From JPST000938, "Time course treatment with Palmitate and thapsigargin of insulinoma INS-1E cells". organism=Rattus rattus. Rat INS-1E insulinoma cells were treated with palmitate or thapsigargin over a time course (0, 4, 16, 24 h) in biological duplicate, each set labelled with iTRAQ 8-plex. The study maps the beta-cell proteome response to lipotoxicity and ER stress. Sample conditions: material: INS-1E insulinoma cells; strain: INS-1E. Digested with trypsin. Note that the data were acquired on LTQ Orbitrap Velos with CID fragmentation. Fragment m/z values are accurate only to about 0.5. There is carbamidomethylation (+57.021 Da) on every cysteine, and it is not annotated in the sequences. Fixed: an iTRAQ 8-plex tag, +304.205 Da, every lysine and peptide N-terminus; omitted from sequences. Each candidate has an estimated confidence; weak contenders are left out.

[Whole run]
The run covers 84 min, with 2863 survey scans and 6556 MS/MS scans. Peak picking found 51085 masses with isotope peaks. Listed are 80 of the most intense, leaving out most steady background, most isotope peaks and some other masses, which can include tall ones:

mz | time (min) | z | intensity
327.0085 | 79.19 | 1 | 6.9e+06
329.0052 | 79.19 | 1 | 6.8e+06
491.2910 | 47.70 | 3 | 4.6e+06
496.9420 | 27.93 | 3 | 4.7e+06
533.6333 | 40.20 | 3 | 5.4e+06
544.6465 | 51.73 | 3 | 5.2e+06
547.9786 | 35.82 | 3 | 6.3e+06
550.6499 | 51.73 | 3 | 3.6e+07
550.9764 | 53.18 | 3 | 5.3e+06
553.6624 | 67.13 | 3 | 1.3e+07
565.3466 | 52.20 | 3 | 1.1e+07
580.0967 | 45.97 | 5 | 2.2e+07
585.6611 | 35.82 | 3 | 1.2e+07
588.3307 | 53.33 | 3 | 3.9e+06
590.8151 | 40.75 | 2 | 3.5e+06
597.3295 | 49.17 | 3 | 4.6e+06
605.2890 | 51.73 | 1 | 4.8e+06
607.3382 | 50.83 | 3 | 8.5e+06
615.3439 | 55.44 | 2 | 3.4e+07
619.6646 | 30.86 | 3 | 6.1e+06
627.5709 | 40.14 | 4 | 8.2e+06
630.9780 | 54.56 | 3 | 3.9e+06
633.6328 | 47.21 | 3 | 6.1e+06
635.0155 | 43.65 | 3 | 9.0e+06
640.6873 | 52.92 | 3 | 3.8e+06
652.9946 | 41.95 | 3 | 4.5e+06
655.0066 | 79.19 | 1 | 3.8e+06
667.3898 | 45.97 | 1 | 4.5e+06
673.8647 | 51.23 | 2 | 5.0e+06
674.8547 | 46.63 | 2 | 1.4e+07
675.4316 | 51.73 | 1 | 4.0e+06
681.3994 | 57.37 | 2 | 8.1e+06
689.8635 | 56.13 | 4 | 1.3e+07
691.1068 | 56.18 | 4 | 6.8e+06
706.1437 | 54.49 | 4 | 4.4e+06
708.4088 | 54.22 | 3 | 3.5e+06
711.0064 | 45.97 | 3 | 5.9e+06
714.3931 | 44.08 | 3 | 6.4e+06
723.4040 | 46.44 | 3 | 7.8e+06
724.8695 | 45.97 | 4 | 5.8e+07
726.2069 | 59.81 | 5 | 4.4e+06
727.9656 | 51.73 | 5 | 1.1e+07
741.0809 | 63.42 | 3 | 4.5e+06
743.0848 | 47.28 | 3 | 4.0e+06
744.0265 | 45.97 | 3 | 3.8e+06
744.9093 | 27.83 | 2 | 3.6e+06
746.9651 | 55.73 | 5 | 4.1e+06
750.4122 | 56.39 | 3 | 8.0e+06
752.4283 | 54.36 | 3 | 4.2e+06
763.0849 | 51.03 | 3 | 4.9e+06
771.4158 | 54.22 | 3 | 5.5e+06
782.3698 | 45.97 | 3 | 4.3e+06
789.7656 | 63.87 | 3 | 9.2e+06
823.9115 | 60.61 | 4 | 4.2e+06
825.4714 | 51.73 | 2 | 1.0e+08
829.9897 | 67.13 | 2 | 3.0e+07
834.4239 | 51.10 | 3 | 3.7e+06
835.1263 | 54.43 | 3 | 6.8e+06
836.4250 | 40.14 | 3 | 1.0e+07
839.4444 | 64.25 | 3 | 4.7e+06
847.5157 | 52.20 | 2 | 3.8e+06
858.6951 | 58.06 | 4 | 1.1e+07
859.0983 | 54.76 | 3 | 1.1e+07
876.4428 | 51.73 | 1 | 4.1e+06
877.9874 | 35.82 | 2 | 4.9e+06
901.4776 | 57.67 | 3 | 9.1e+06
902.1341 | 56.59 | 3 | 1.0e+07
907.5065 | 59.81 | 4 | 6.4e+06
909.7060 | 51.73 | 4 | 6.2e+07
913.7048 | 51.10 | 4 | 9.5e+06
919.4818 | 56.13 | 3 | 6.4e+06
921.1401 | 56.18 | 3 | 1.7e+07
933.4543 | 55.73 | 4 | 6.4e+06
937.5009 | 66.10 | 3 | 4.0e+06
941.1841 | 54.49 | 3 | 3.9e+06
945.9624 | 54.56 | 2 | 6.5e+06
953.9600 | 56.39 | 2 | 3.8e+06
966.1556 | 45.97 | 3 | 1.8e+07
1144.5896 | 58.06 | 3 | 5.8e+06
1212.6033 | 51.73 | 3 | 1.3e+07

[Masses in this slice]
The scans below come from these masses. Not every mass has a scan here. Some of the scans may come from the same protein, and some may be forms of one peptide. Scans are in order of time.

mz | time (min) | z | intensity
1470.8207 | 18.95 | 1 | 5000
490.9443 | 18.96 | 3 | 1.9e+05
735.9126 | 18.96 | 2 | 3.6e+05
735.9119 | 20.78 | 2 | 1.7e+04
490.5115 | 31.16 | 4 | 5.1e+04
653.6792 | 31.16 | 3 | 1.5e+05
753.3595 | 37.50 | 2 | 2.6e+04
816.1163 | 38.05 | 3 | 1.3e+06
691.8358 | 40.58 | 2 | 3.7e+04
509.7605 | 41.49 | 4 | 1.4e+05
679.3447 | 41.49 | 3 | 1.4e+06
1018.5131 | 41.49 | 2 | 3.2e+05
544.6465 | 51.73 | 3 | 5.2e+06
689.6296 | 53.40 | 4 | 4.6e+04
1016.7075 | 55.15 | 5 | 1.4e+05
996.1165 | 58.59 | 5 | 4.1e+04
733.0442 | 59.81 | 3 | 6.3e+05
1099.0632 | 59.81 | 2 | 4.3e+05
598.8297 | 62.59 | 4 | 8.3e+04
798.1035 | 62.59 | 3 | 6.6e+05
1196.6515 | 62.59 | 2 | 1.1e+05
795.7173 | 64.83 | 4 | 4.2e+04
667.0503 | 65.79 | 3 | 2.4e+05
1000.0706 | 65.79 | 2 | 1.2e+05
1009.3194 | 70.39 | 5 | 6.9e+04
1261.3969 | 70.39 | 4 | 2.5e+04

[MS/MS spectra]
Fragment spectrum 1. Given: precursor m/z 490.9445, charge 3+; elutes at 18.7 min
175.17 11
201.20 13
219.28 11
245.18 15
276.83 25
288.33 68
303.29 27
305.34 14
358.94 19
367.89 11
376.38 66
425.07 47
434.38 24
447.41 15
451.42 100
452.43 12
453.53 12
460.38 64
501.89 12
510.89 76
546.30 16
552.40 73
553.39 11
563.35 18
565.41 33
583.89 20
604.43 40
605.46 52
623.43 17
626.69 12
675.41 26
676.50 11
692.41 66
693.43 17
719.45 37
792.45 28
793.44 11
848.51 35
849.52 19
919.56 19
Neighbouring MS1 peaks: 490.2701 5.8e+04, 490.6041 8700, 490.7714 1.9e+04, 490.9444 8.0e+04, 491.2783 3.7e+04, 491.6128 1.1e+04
Best candidate: AVEDEATK [0.99]
Ions assigned:
| m/z | ion |
|---|---|
| 451.42 | y(1)+ |
| 510.89 | b(7)++ |
| 552.40 | y(2)+ |
| 376.38 | b(1)+ |
| 460.38 | b(6)++ |
| 605.46 | y(3)-H2O+ |
| 425.07 | b(5)++ |
| 604.43 | b(3)+ |
| 719.45 | b(4)+ |
| 848.51 | b(5)+ |
| 276.83 | y(2)++ |
| 434.38 | y(5)++ or y(1)-NH3+ |
| 849.52 | b(5)+ 13C |
| 919.56 | b(6)+ |
| 623.43 | y(3)+ |
| 447.41 | a(2)+ |
| 452.43 | y(1)+ 13C |
| 501.89 | b(7)-H2O++ |
| 367.89 | y(4)-H2O++ |
| 553.39 | y(2)+ 13C |

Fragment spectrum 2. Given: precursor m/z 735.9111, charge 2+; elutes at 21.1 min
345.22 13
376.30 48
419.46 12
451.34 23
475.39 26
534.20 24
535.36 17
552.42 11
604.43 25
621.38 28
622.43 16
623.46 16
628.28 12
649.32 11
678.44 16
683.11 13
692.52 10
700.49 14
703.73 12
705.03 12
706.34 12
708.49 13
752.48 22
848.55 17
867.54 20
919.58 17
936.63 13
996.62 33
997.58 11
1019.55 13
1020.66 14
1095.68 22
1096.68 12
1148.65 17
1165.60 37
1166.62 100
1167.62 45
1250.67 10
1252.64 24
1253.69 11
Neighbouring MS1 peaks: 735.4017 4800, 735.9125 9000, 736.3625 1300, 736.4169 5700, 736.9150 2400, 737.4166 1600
Same neutral mass as scan 1, at another charge, but 2 min later. The peaks in common include that scan's b(1)+, b(3)+, b(5)+, b(6)+, y(1)+, y(2)+ and y(3)+.
Best candidate: AVEDEATK [0.90]
Ions assigned:
| m/z | ion |
|---|---|
| 376.30 | b(1)+ |
| 996.62 | y(6)+ |
| 475.39 | b(2)+ |
| 604.43 | b(3)+ |
| 451.34 | y(1)+ |
| 752.48 | y(4)+ |
| 1095.68 | y(7)+ |
| 867.54 | y(5)+ |
| 919.58 | b(6)+ |
| 848.55 | b(5)+ |
| 623.46 | y(3)+ |
| 1020.66 | b(7)+ |
| 1096.68 | y(7)+ 13C |
| 552.42 | y(2)+ |
| 997.58 | y(6)+ 13C |

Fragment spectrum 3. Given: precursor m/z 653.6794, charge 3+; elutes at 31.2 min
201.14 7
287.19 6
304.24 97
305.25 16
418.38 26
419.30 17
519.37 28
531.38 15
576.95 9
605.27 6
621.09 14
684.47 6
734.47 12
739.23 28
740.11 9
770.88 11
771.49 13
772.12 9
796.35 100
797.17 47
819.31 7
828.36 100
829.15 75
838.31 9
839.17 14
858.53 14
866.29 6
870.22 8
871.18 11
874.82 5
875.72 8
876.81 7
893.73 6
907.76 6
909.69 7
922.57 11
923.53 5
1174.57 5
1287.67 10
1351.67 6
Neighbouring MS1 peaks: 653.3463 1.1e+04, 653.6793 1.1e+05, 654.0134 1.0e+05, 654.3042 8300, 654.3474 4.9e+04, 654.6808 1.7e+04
Best candidate: LIM(+15.99)EDKADDER [0.99]
Ions assigned:
| m/z | ion |
|---|---|
| 828.36 | b(9)++ |
| 304.24 | y(2)+ |
| 519.37 | y(6)++ |
| 418.38 | b(1)+ |
| 419.30 | y(3)+ |
| 531.38 | b(2)+ |
| 922.57 | b(5)+ |
| 770.88 | b(8)++ |
| 576.95 | y(7)++ |
| 287.19 | y(2)-NH3+ |
| 605.27 | y(5)+ |
| 923.53 | b(5)+ 13C |

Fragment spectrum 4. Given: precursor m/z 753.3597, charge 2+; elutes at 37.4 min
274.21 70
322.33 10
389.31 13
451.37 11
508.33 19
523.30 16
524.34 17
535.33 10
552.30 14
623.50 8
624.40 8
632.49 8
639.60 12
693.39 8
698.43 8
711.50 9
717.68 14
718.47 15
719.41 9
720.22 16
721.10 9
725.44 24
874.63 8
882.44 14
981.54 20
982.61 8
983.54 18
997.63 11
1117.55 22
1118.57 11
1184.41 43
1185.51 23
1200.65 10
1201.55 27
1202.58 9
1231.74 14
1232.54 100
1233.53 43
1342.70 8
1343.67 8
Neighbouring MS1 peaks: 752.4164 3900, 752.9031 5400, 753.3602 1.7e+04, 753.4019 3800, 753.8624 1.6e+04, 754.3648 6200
Best candidate: W(+31.99)TSYQDDVR [0.90]
Ions assigned:
| m/z | ion |
|---|---|
| 1232.54 | b(7)+ |
| 274.21 | y(2)+ |
| 1233.53 | b(7)+ 13C |
| 1117.55 | b(6)+ |
| 983.54 | y(8)+ |
| 523.30 | b(1)+ |
| 882.44 | y(7)+ |
| 389.31 | y(3)+ |
| 1118.57 | b(6)+ 13C |
| 711.50 | b(3)+ |
| 693.39 | b(3)-H2O+ |
| 624.40 | b(2)+ |
| 632.49 | y(5)+ |

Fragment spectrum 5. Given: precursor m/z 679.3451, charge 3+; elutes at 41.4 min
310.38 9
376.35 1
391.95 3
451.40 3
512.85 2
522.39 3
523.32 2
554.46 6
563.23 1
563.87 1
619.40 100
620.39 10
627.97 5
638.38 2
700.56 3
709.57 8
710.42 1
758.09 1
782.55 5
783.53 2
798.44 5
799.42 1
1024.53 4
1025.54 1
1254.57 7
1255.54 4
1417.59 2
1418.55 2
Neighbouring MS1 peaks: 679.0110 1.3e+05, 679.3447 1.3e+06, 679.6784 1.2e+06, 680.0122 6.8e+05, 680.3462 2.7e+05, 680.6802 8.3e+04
Best candidate: AFDCPETEYPAK [0.99]
Ions assigned:
| m/z | ion |
|---|---|
| 619.40 | y(3)+ |
| 310.38 | y(3)++ |
| 709.57 | b(9)++ |
| 1254.57 | b(8)+ |
| 554.46 | b(7)-H2O++ |
| 798.44 | b(4)+ |
| 627.97 | b(8)++ |
| 782.55 | y(4)+ |
| 1024.53 | b(6)+ |
| 1255.54 | b(8)+ 13C |
| 451.40 | y(1)+ |
| 391.95 | y(4)++ |
| 522.39 | y(2)+ |
| 1417.59 | b(9)+ |
| 1418.55 | b(9)+ 13C |
| 783.53 | y(4)+ 13C |
| 638.38 | b(3)+ |
| 376.35 | b(1)+ |
| 799.42 | b(4)+ 13C |
| 1025.54 | b(6)+ 13C |

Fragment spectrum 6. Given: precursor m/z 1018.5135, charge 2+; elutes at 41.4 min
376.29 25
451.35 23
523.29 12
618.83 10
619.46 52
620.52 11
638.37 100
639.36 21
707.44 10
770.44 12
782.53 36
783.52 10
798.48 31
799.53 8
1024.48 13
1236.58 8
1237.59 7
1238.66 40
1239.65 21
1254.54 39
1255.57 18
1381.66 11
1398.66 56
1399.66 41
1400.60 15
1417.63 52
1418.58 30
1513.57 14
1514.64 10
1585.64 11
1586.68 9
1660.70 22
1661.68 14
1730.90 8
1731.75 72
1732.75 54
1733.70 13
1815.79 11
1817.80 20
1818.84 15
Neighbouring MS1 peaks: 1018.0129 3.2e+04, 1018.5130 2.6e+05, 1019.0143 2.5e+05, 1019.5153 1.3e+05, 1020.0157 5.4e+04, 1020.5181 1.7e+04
The same neutral mass as scan 5, at another charge and at about the same time. Recurring here: scan 5's b(3)+, b(4)+, b(6)+, b(8)+, b(9)+, y(1)+, y(3)+ and y(4)+.
Best candidate: AFDCPETEYPAK [0.99]
Ions assigned:
| m/z | ion |
|---|---|
| 638.37 | b(3)+ |
| 1398.66 | y(9)+ |
| 1417.63 | b(9)+ |
| 619.46 | y(3)+ |
| 1399.66 | y(9)+ 13C |
| 1238.66 | y(8)+ |
| 1254.54 | b(8)+ |
| 782.53 | y(4)+ |
| 798.48 | b(4)+ |
| 1418.58 | b(9)+ 13C |
| 376.29 | b(1)+ |
| 451.35 | y(1)+ |
| 1660.70 | y(11)+ |
| 639.36 | b(3)+ 13C |
| 1239.65 | y(8)+ 13C |
| 1255.57 | b(8)+ 13C |
| 1513.57 | y(10)+ |
| 1661.68 | y(11)+ 13C |
| 1024.48 | b(6)+ |
| 770.44 | a(4)+ |
| 523.29 | b(2)+ |
| 1585.64 | b(11)+ |
| 1381.66 | y(9)-NH3+ |
| 620.52 | y(3)+ 13C |
| 783.52 | y(4)+ 13C |
| 1586.68 | b(11)+ 13C |
| 799.53 | b(4)+ 13C |
| 1236.58 | b(8)-H2O+ |

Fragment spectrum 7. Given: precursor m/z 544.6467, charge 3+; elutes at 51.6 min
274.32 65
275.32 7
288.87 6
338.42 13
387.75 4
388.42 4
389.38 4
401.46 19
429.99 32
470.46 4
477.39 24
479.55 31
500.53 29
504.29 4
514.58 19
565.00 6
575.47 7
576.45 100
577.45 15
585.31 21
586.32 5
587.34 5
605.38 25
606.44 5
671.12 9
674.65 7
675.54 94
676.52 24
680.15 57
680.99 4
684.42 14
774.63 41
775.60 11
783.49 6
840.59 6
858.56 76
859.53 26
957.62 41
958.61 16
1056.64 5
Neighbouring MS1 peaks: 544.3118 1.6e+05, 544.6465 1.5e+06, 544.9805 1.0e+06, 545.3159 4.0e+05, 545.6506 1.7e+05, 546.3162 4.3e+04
Best candidate: no peptide assigned

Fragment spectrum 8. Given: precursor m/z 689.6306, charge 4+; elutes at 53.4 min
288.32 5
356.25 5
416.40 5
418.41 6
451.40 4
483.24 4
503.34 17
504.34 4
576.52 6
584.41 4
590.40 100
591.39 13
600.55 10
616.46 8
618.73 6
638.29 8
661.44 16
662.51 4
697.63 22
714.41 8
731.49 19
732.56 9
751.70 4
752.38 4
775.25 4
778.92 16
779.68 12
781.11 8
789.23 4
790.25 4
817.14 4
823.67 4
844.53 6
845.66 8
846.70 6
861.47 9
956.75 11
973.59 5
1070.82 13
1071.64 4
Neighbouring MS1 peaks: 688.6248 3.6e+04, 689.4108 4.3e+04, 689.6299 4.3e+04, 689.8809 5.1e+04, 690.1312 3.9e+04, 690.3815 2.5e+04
Best candidate: KLDVSIEM(+31.99)PEELDISQLR [0.90]
Ions assigned:
| m/z | ion |
|---|---|
| 697.63 | b(7)++ |
| 731.49 | y(6)+ |
| 503.34 | y(4)+ |
| 778.92 | b(8)++ |
| 1070.82 | b(13)++ |
| 956.75 | b(11)++ |
| 600.55 | y(10)++ |
| 732.56 | y(6)+ 13C |
| 714.41 | y(6)-NH3+ |
| 616.46 | y(5)+ |
| 844.53 | y(7)+ |
| 576.52 | b(5)++ |
| 973.59 | y(8)+ |
| 416.40 | y(3)+ |
| 288.32 | y(2)+ |
| 504.34 | y(4)+ 13C |

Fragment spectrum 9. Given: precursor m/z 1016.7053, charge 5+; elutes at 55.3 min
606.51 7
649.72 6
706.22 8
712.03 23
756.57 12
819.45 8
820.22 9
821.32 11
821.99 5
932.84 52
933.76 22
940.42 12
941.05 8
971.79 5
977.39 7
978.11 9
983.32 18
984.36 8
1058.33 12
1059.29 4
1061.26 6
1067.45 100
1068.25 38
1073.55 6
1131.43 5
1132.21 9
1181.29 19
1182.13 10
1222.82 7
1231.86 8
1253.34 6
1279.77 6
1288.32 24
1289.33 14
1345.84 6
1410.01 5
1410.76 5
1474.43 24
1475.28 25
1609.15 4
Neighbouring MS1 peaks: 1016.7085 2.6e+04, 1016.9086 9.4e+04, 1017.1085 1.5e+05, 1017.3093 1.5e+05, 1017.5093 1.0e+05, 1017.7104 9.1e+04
Best candidate: YQGPRDFETLENW(+31.99)M(+15.99)LQTLNEEPATPEPEAEPPRAPELK [0.35]
Ions assigned:
| m/z | ion |
|---|---|
| 1067.45 | y(17)++ |
| 932.84 | y(14)++ |
| 1474.43 | b(21)++ |
| 1288.32 | b(18)++ |
| 1181.29 | b(16)++ |
| 983.32 | y(15)++ |
| 756.57 | b(10)++ |
| 821.32 | b(11)++ |
| 1231.86 | b(17)++ |
| 819.45 | y(12)++ |
| 606.51 | y(8)++ |
| 1253.34 | y(20)++ |
| 1410.01 | b(20)++ |
| 1609.15 | b(24)++ |

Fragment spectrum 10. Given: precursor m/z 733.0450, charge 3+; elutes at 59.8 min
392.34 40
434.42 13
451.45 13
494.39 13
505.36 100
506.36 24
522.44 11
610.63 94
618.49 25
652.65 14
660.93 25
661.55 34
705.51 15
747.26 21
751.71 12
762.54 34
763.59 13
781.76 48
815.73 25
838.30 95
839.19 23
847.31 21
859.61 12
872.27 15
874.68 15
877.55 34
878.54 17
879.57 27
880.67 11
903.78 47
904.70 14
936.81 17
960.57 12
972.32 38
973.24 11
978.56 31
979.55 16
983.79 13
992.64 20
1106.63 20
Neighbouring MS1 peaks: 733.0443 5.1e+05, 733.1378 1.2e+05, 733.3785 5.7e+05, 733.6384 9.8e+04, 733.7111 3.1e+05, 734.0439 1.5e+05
Best candidate: ENLW(+31.99)LNLTDGSILCGR [0.85]
Ions assigned:
| m/z | ion |
|---|---|
| 505.36 | y(4)+ |
| 838.30 | b(12)-H2O++ |
| 610.63 | b(7)++ |
| 781.76 | b(11)-H2O++ |
| 903.78 | b(13)++ |
| 392.34 | y(3)+ |
| 762.54 | y(7)+ |
| 877.55 | y(8)+ |
| 978.56 | y(9)+ |
| 879.57 | b(4)+ |
| 660.93 | b(8)++ |
| 618.49 | y(5)+ |
| 506.36 | y(4)+ 13C |
| 847.31 | b(12)++ |
| 747.26 | b(10)++ |
| 992.64 | b(5)+ |
| 1106.63 | b(6)+ |
| 878.54 | y(8)+ 13C |
| 979.55 | y(9)+ 13C |
| 705.51 | y(6)+ |
| 763.59 | y(7)+ 13C |
| 434.42 | b(1)+ |
| 983.79 | b(14)++ |
| 960.57 | y(9)-H2O+ |
| 880.67 | b(4)+ 13C |

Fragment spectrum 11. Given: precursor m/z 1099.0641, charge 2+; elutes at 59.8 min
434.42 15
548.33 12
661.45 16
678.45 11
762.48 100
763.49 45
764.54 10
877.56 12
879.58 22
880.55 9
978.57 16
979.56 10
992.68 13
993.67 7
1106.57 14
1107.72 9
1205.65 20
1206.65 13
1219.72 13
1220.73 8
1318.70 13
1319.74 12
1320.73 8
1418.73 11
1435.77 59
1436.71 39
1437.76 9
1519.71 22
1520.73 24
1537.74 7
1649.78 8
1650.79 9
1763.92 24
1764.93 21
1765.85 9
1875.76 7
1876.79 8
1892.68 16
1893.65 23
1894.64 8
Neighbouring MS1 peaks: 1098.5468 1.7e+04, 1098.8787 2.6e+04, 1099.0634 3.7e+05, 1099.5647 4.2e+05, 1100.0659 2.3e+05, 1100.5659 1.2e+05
Same neutral mass as scan 10, in a different charge state and at about the same time. Recurring here: scan 10's b(1)+, b(4)+, b(5)+, b(6)+, y(7)+, y(8)+ and y(9)+.
Best candidate: ENLW(+31.99)LNLTDGSILCGR [0.90]
Ions assigned:
| m/z | ion |
|---|---|
| 762.48 | y(7)+ |
| 1435.77 | b(9)+ |
| 763.49 | y(7)+ 13C |
| 1436.71 | b(9)+ 13C |
| 1763.92 | y(15)+ |
| 1520.73 | y(13)-NH3+ 13C |
| 879.58 | b(4)+ |
| 1519.71 | y(13)-NH3+ |
| 1764.93 | y(15)+ 13C |
| 1205.65 | y(11)+ |
| 978.57 | y(9)+ |
| 661.45 | b(3)+ |
| 434.42 | b(1)+ |
| 1106.57 | b(6)+ |
| 1318.70 | y(12)+ |
| 1219.72 | b(7)+ |
| 1206.65 | y(11)+ 13C |
| 992.68 | b(5)+ |
| 548.33 | b(2)+ |
| 877.56 | y(8)+ |
| 1319.74 | y(12)+ 13C |
| 1418.73 | b(9)-NH3+ |
| 979.56 | y(9)+ 13C |
| 1650.79 | y(14)+ 13C |
| 880.55 | b(4)+ 13C |
| 1107.72 | b(6)+ 13C |
| 1649.78 | y(14)+ |
| 1320.73 | b(8)+ |
| 1220.73 | b(7)+ 13C |
| 993.67 | b(5)+ 13C |

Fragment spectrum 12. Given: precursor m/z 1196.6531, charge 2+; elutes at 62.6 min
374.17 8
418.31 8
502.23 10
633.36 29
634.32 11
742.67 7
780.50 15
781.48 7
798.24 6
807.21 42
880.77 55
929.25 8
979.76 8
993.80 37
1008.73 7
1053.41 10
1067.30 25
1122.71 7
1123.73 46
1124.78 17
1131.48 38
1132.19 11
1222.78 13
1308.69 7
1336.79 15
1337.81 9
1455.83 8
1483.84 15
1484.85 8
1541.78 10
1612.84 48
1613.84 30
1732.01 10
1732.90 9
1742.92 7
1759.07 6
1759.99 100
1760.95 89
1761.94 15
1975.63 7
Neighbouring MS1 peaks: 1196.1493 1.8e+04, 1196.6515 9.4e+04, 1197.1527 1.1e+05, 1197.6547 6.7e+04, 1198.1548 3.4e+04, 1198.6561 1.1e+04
Best candidate: LTGKDVNFEFPEFQL [0.99]
Ions assigned:
| m/z | ion |
|---|---|
| 1759.99 | b(10)+ |
| 1760.95 | b(10)+ 13C |
| 880.77 | b(10)++ |
| 1612.84 | b(9)+ |
| 1123.73 | b(5)+ |
| 807.21 | b(9)++ |
| 1131.48 | b(14)++ |
| 993.80 | b(12)++ |
| 1613.84 | b(9)+ 13C |
| 633.36 | y(5)+ |
| 1067.30 | b(13)++ |
| 1124.78 | b(5)+ 13C |
| 1483.84 | b(8)+ |
| 780.50 | y(6)+ |
| 1336.79 | b(7)+ |
| 1222.78 | b(6)+ |
| 634.32 | y(5)+ 13C |
| 1732.01 | a(10)+ |
| 1337.81 | b(7)+ 13C |
| 418.31 | b(1)+ |
| 1455.83 | a(8)+ |
| 1484.85 | b(8)+ 13C |
| 781.48 | y(6)+ 13C |
| 742.67 | b(8)++ |
| 1008.73 | b(4)+ |
| 1308.69 | a(7)+ |
| 1742.92 | b(10)-NH3+ |

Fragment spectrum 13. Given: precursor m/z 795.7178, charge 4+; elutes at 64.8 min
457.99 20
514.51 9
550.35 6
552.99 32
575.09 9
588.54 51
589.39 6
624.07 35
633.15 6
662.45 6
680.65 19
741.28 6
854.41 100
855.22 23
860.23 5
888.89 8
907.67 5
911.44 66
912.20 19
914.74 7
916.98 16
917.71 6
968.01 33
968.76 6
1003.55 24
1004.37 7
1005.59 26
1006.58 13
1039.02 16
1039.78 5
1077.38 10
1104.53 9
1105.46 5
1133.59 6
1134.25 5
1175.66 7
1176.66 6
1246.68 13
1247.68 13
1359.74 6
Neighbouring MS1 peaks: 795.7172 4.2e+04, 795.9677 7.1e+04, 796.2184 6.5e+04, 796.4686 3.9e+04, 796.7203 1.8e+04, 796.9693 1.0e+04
Best candidate: EIDIDDVAAINPELVQLLPLRPK [0.90]
Ions assigned:
| m/z | ion |
|---|---|
| 854.41 | y(12)++ |
| 911.44 | y(13)++ |
| 588.54 | b(8)++ |
| 624.07 | b(9)++ |
| 968.01 | y(14)++ |
| 552.99 | b(7)++ |
| 1005.59 | b(6)+ |
| 1003.55 | y(15)++ |
| 457.99 | y(5)++ |
| 680.65 | b(10)++ |
| 1039.02 | y(16)++ |
| 1246.68 | b(9)+ |
| 1247.68 | b(9)+ 13C |
| 1006.58 | b(6)+ 13C |
| 1077.38 | b(17)++ |
| 1104.53 | b(7)+ |
| 514.51 | y(6)++ |
| 1175.66 | b(8)+ |
| 914.74 | y(5)+ |
| 662.45 | b(3)+ |
| 1176.66 | b(8)+ 13C |
| 1133.59 | b(18)++ |
| 1359.74 | b(10)+ |
| 741.28 | y(10)++ |
| 1105.46 | b(7)+ 13C |

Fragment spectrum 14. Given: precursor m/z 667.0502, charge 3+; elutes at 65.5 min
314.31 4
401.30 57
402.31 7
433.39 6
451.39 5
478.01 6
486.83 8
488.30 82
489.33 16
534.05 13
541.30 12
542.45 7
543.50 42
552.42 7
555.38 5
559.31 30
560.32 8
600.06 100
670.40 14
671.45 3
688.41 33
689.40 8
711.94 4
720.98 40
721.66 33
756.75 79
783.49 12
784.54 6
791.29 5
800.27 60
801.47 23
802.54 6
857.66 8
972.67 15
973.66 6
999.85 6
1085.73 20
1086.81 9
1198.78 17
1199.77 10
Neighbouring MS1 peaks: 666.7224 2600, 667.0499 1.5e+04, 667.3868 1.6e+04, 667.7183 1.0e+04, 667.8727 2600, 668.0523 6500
Best candidate: QTPLIDLLLEASPER [0.99]
Ions assigned:
| m/z | ion |
|---|---|
| 600.06 | b(8)++ |
| 488.30 | y(4)+ |
| 756.75 | b(11)++ |
| 800.27 | b(12)++ |
| 401.30 | y(3)+ |
| 543.50 | b(7)++ |
| 720.98 | b(10)++ |
| 688.41 | y(6)+ |
| 559.31 | y(5)+ |
| 1085.73 | b(7)+ |
| 1198.78 | b(8)+ |
| 489.33 | y(4)+ 13C |
| 972.67 | b(6)+ |
| 670.40 | y(6)-H2O+ |
| 541.30 | y(5)-H2O+ |
| 783.49 | y(7)-H2O+ |
| 1199.77 | b(8)+ 13C |
| 1086.81 | b(7)+ 13C |
| 560.32 | y(5)+ 13C |
| 857.66 | b(5)+ |
| 689.40 | y(6)+ 13C |
| 486.83 | b(6)++ |
| 402.31 | y(3)+ 13C |
| 973.66 | b(6)+ 13C |
| 433.39 | b(1)+ |
| 784.54 | y(7)-H2O+ 13C |
| 711.94 | b(10)-H2O++ |

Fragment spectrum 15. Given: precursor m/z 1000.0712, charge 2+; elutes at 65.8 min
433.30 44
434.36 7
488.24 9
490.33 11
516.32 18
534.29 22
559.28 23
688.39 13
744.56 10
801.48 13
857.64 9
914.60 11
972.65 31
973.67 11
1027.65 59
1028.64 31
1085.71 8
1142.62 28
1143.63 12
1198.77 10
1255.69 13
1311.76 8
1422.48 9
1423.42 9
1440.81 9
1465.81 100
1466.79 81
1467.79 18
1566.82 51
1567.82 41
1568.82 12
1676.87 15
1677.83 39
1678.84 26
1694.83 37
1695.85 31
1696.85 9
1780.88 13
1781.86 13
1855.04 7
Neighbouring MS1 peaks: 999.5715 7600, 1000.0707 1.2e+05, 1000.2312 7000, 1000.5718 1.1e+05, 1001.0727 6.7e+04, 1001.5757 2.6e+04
The same neutral mass as scan 14, in a different charge state and at about the same time. Recurring here: that scan's b(1)+, b(5)+, b(6)+, b(7)+, b(8)+, y(4)+, y(5)+ and y(6)+.
Best candidate: QTPLIDLLLEASPER [0.99]
Ions assigned:
| m/z | ion |
|---|---|
| 1465.81 | y(13)+ |
| 1466.79 | y(13)+ 13C |
| 1027.65 | y(9)+ |
| 1566.82 | y(14)+ |
| 433.30 | b(1)+ |
| 1567.82 | y(14)+ 13C |
| 972.65 | b(6)+ |
| 1028.64 | y(9)+ 13C |
| 1142.62 | y(10)+ |
| 559.28 | y(5)+ |
| 534.29 | b(2)+ |
| 516.32 | b(2)-H2O+ |
| 1255.69 | y(11)+ |
| 801.48 | y(7)+ |
| 688.39 | y(6)+ |
| 1143.63 | y(10)+ 13C |
| 914.60 | y(8)+ |
| 973.67 | b(6)+ 13C |
| 744.56 | b(4)+ |
| 1198.77 | b(8)+ |
| 857.64 | b(5)+ |
| 1440.81 | b(10)+ |
| 488.24 | y(4)+ |
| 1311.76 | b(9)+ |
| 1085.71 | b(7)+ |
| 434.36 | b(1)+ 13C |

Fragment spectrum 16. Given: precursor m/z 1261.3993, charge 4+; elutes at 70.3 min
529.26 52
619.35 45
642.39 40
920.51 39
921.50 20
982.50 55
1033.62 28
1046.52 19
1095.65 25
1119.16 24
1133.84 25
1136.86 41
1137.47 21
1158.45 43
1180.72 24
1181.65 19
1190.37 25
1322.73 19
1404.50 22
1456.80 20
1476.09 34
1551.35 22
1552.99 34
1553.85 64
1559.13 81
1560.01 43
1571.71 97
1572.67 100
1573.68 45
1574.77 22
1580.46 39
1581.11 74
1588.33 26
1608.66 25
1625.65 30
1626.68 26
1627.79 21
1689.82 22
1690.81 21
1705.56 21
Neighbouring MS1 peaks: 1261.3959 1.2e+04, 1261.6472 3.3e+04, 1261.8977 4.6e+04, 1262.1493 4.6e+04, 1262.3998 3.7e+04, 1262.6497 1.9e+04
Best candidate: AQDTAELFFEDVRLPASALLGEENKGFYYLM(+15.99)QELPQER [0.90]
Ions assigned:
| m/z | ion |
|---|---|
| 1572.67 | b(11)+ 13C |
| 1571.71 | b(11)+ |
| 1553.85 | b(11)-H2O+ |
| 529.26 | y(4)+ |
| 619.35 | b(3)+ |
| 642.39 | y(5)+ |
| 1580.46 | b(36)+++ |
| 920.51 | b(6)+ |
| 1033.62 | b(7)+ |
| 1133.84 | b(18)++ |
| 1190.37 | b(19)++ |
| 1608.66 | y(25)++ |
| 1180.72 | b(8)+ |
| 1404.50 | b(23)++ |
| 1689.82 | y(13)+ |
| 1690.81 | y(13)+ 13C |
| 921.50 | b(6)+ 13C |
| 1456.80 | b(10)+ |
| 1046.52 | y(8)+ |
| 1322.73 | y(10)+ |
| 1181.65 | b(8)+ 13C |

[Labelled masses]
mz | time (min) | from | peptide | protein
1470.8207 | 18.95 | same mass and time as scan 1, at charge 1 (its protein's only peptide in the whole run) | AVEDEATK | Tln1 (rests on one peptide)
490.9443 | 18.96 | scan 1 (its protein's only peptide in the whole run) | AVEDEATK | Tln1 (rests on one peptide)
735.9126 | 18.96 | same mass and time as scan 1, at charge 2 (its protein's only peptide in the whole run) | AVEDEATK | Tln1 (rests on one peptide)
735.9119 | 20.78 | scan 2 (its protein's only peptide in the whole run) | AVEDEATK | Tln1 (rests on one peptide)
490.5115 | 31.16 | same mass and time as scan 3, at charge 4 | LIM(+15.99)EDKADDER | Eif4g3
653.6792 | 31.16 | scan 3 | LIM(+15.99)EDKADDER | Eif4g3
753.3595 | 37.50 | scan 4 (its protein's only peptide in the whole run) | W(+31.99)TSYQDDVR | Syne1 (rests on one peptide)
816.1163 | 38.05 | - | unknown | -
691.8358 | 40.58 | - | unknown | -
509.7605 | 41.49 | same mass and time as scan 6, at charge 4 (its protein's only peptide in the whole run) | AFDCPETEYPAK | Nrdc (rests on one peptide)
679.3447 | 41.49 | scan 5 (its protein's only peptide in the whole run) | AFDCPETEYPAK | Nrdc (rests on one peptide)
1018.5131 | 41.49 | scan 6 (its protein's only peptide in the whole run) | AFDCPETEYPAK | Nrdc (rests on one peptide)
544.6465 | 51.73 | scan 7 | unknown | -
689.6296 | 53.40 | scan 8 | KLDVSIEM(+31.99)PEELDISQLR | Usp5
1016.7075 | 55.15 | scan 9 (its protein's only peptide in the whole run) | YQGPRDFETLENW(+31.99)M(+15.99)LQTLNEEPATPEPEAEPPRAPELK (only a guess) | Txndc5, if the peptide is right (rests on one peptide)
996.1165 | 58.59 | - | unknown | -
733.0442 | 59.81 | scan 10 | ENLW(+31.99)LNLTDGSILCGR | Usp5
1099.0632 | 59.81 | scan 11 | ENLW(+31.99)LNLTDGSILCGR | Usp5
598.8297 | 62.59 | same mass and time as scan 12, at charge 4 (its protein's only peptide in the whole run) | LTGKDVNFEFPEFQL | Rps7 (rests on one peptide)
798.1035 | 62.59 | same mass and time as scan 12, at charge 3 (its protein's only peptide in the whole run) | LTGKDVNFEFPEFQL | Rps7 (rests on one peptide)
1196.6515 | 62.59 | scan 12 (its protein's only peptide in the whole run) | LTGKDVNFEFPEFQL | Rps7 (rests on one peptide)
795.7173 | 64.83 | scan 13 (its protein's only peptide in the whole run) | EIDIDDVAAINPELVQLLPLRPK | Kif2c (rests on one peptide)
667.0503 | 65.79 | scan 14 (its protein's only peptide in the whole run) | QTPLIDLLLEASPER | Wdfy3 (rests on one peptide)
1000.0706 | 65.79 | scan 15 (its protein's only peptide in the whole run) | QTPLIDLLLEASPER | Wdfy3 (rests on one peptide)
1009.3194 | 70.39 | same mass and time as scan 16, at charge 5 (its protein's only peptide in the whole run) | AQDTAELFFEDVRLPASALLGEENKGFYYLM(+15.99)QELPQER | Acadl (rests on one peptide)
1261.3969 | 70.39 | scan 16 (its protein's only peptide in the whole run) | AQDTAELFFEDVRLPASALLGEENKGFYYLM(+15.99)QELPQER | Acadl (rests on one peptide)

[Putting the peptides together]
- Scans 8, 10 and 11: 2 peptides of Ubiquitin carboxyl-terminal hydrolase (Usp5, A6ILL7, Rattus norvegicus). These scans cover residues 206-221 and 586-603 of its 858 residues.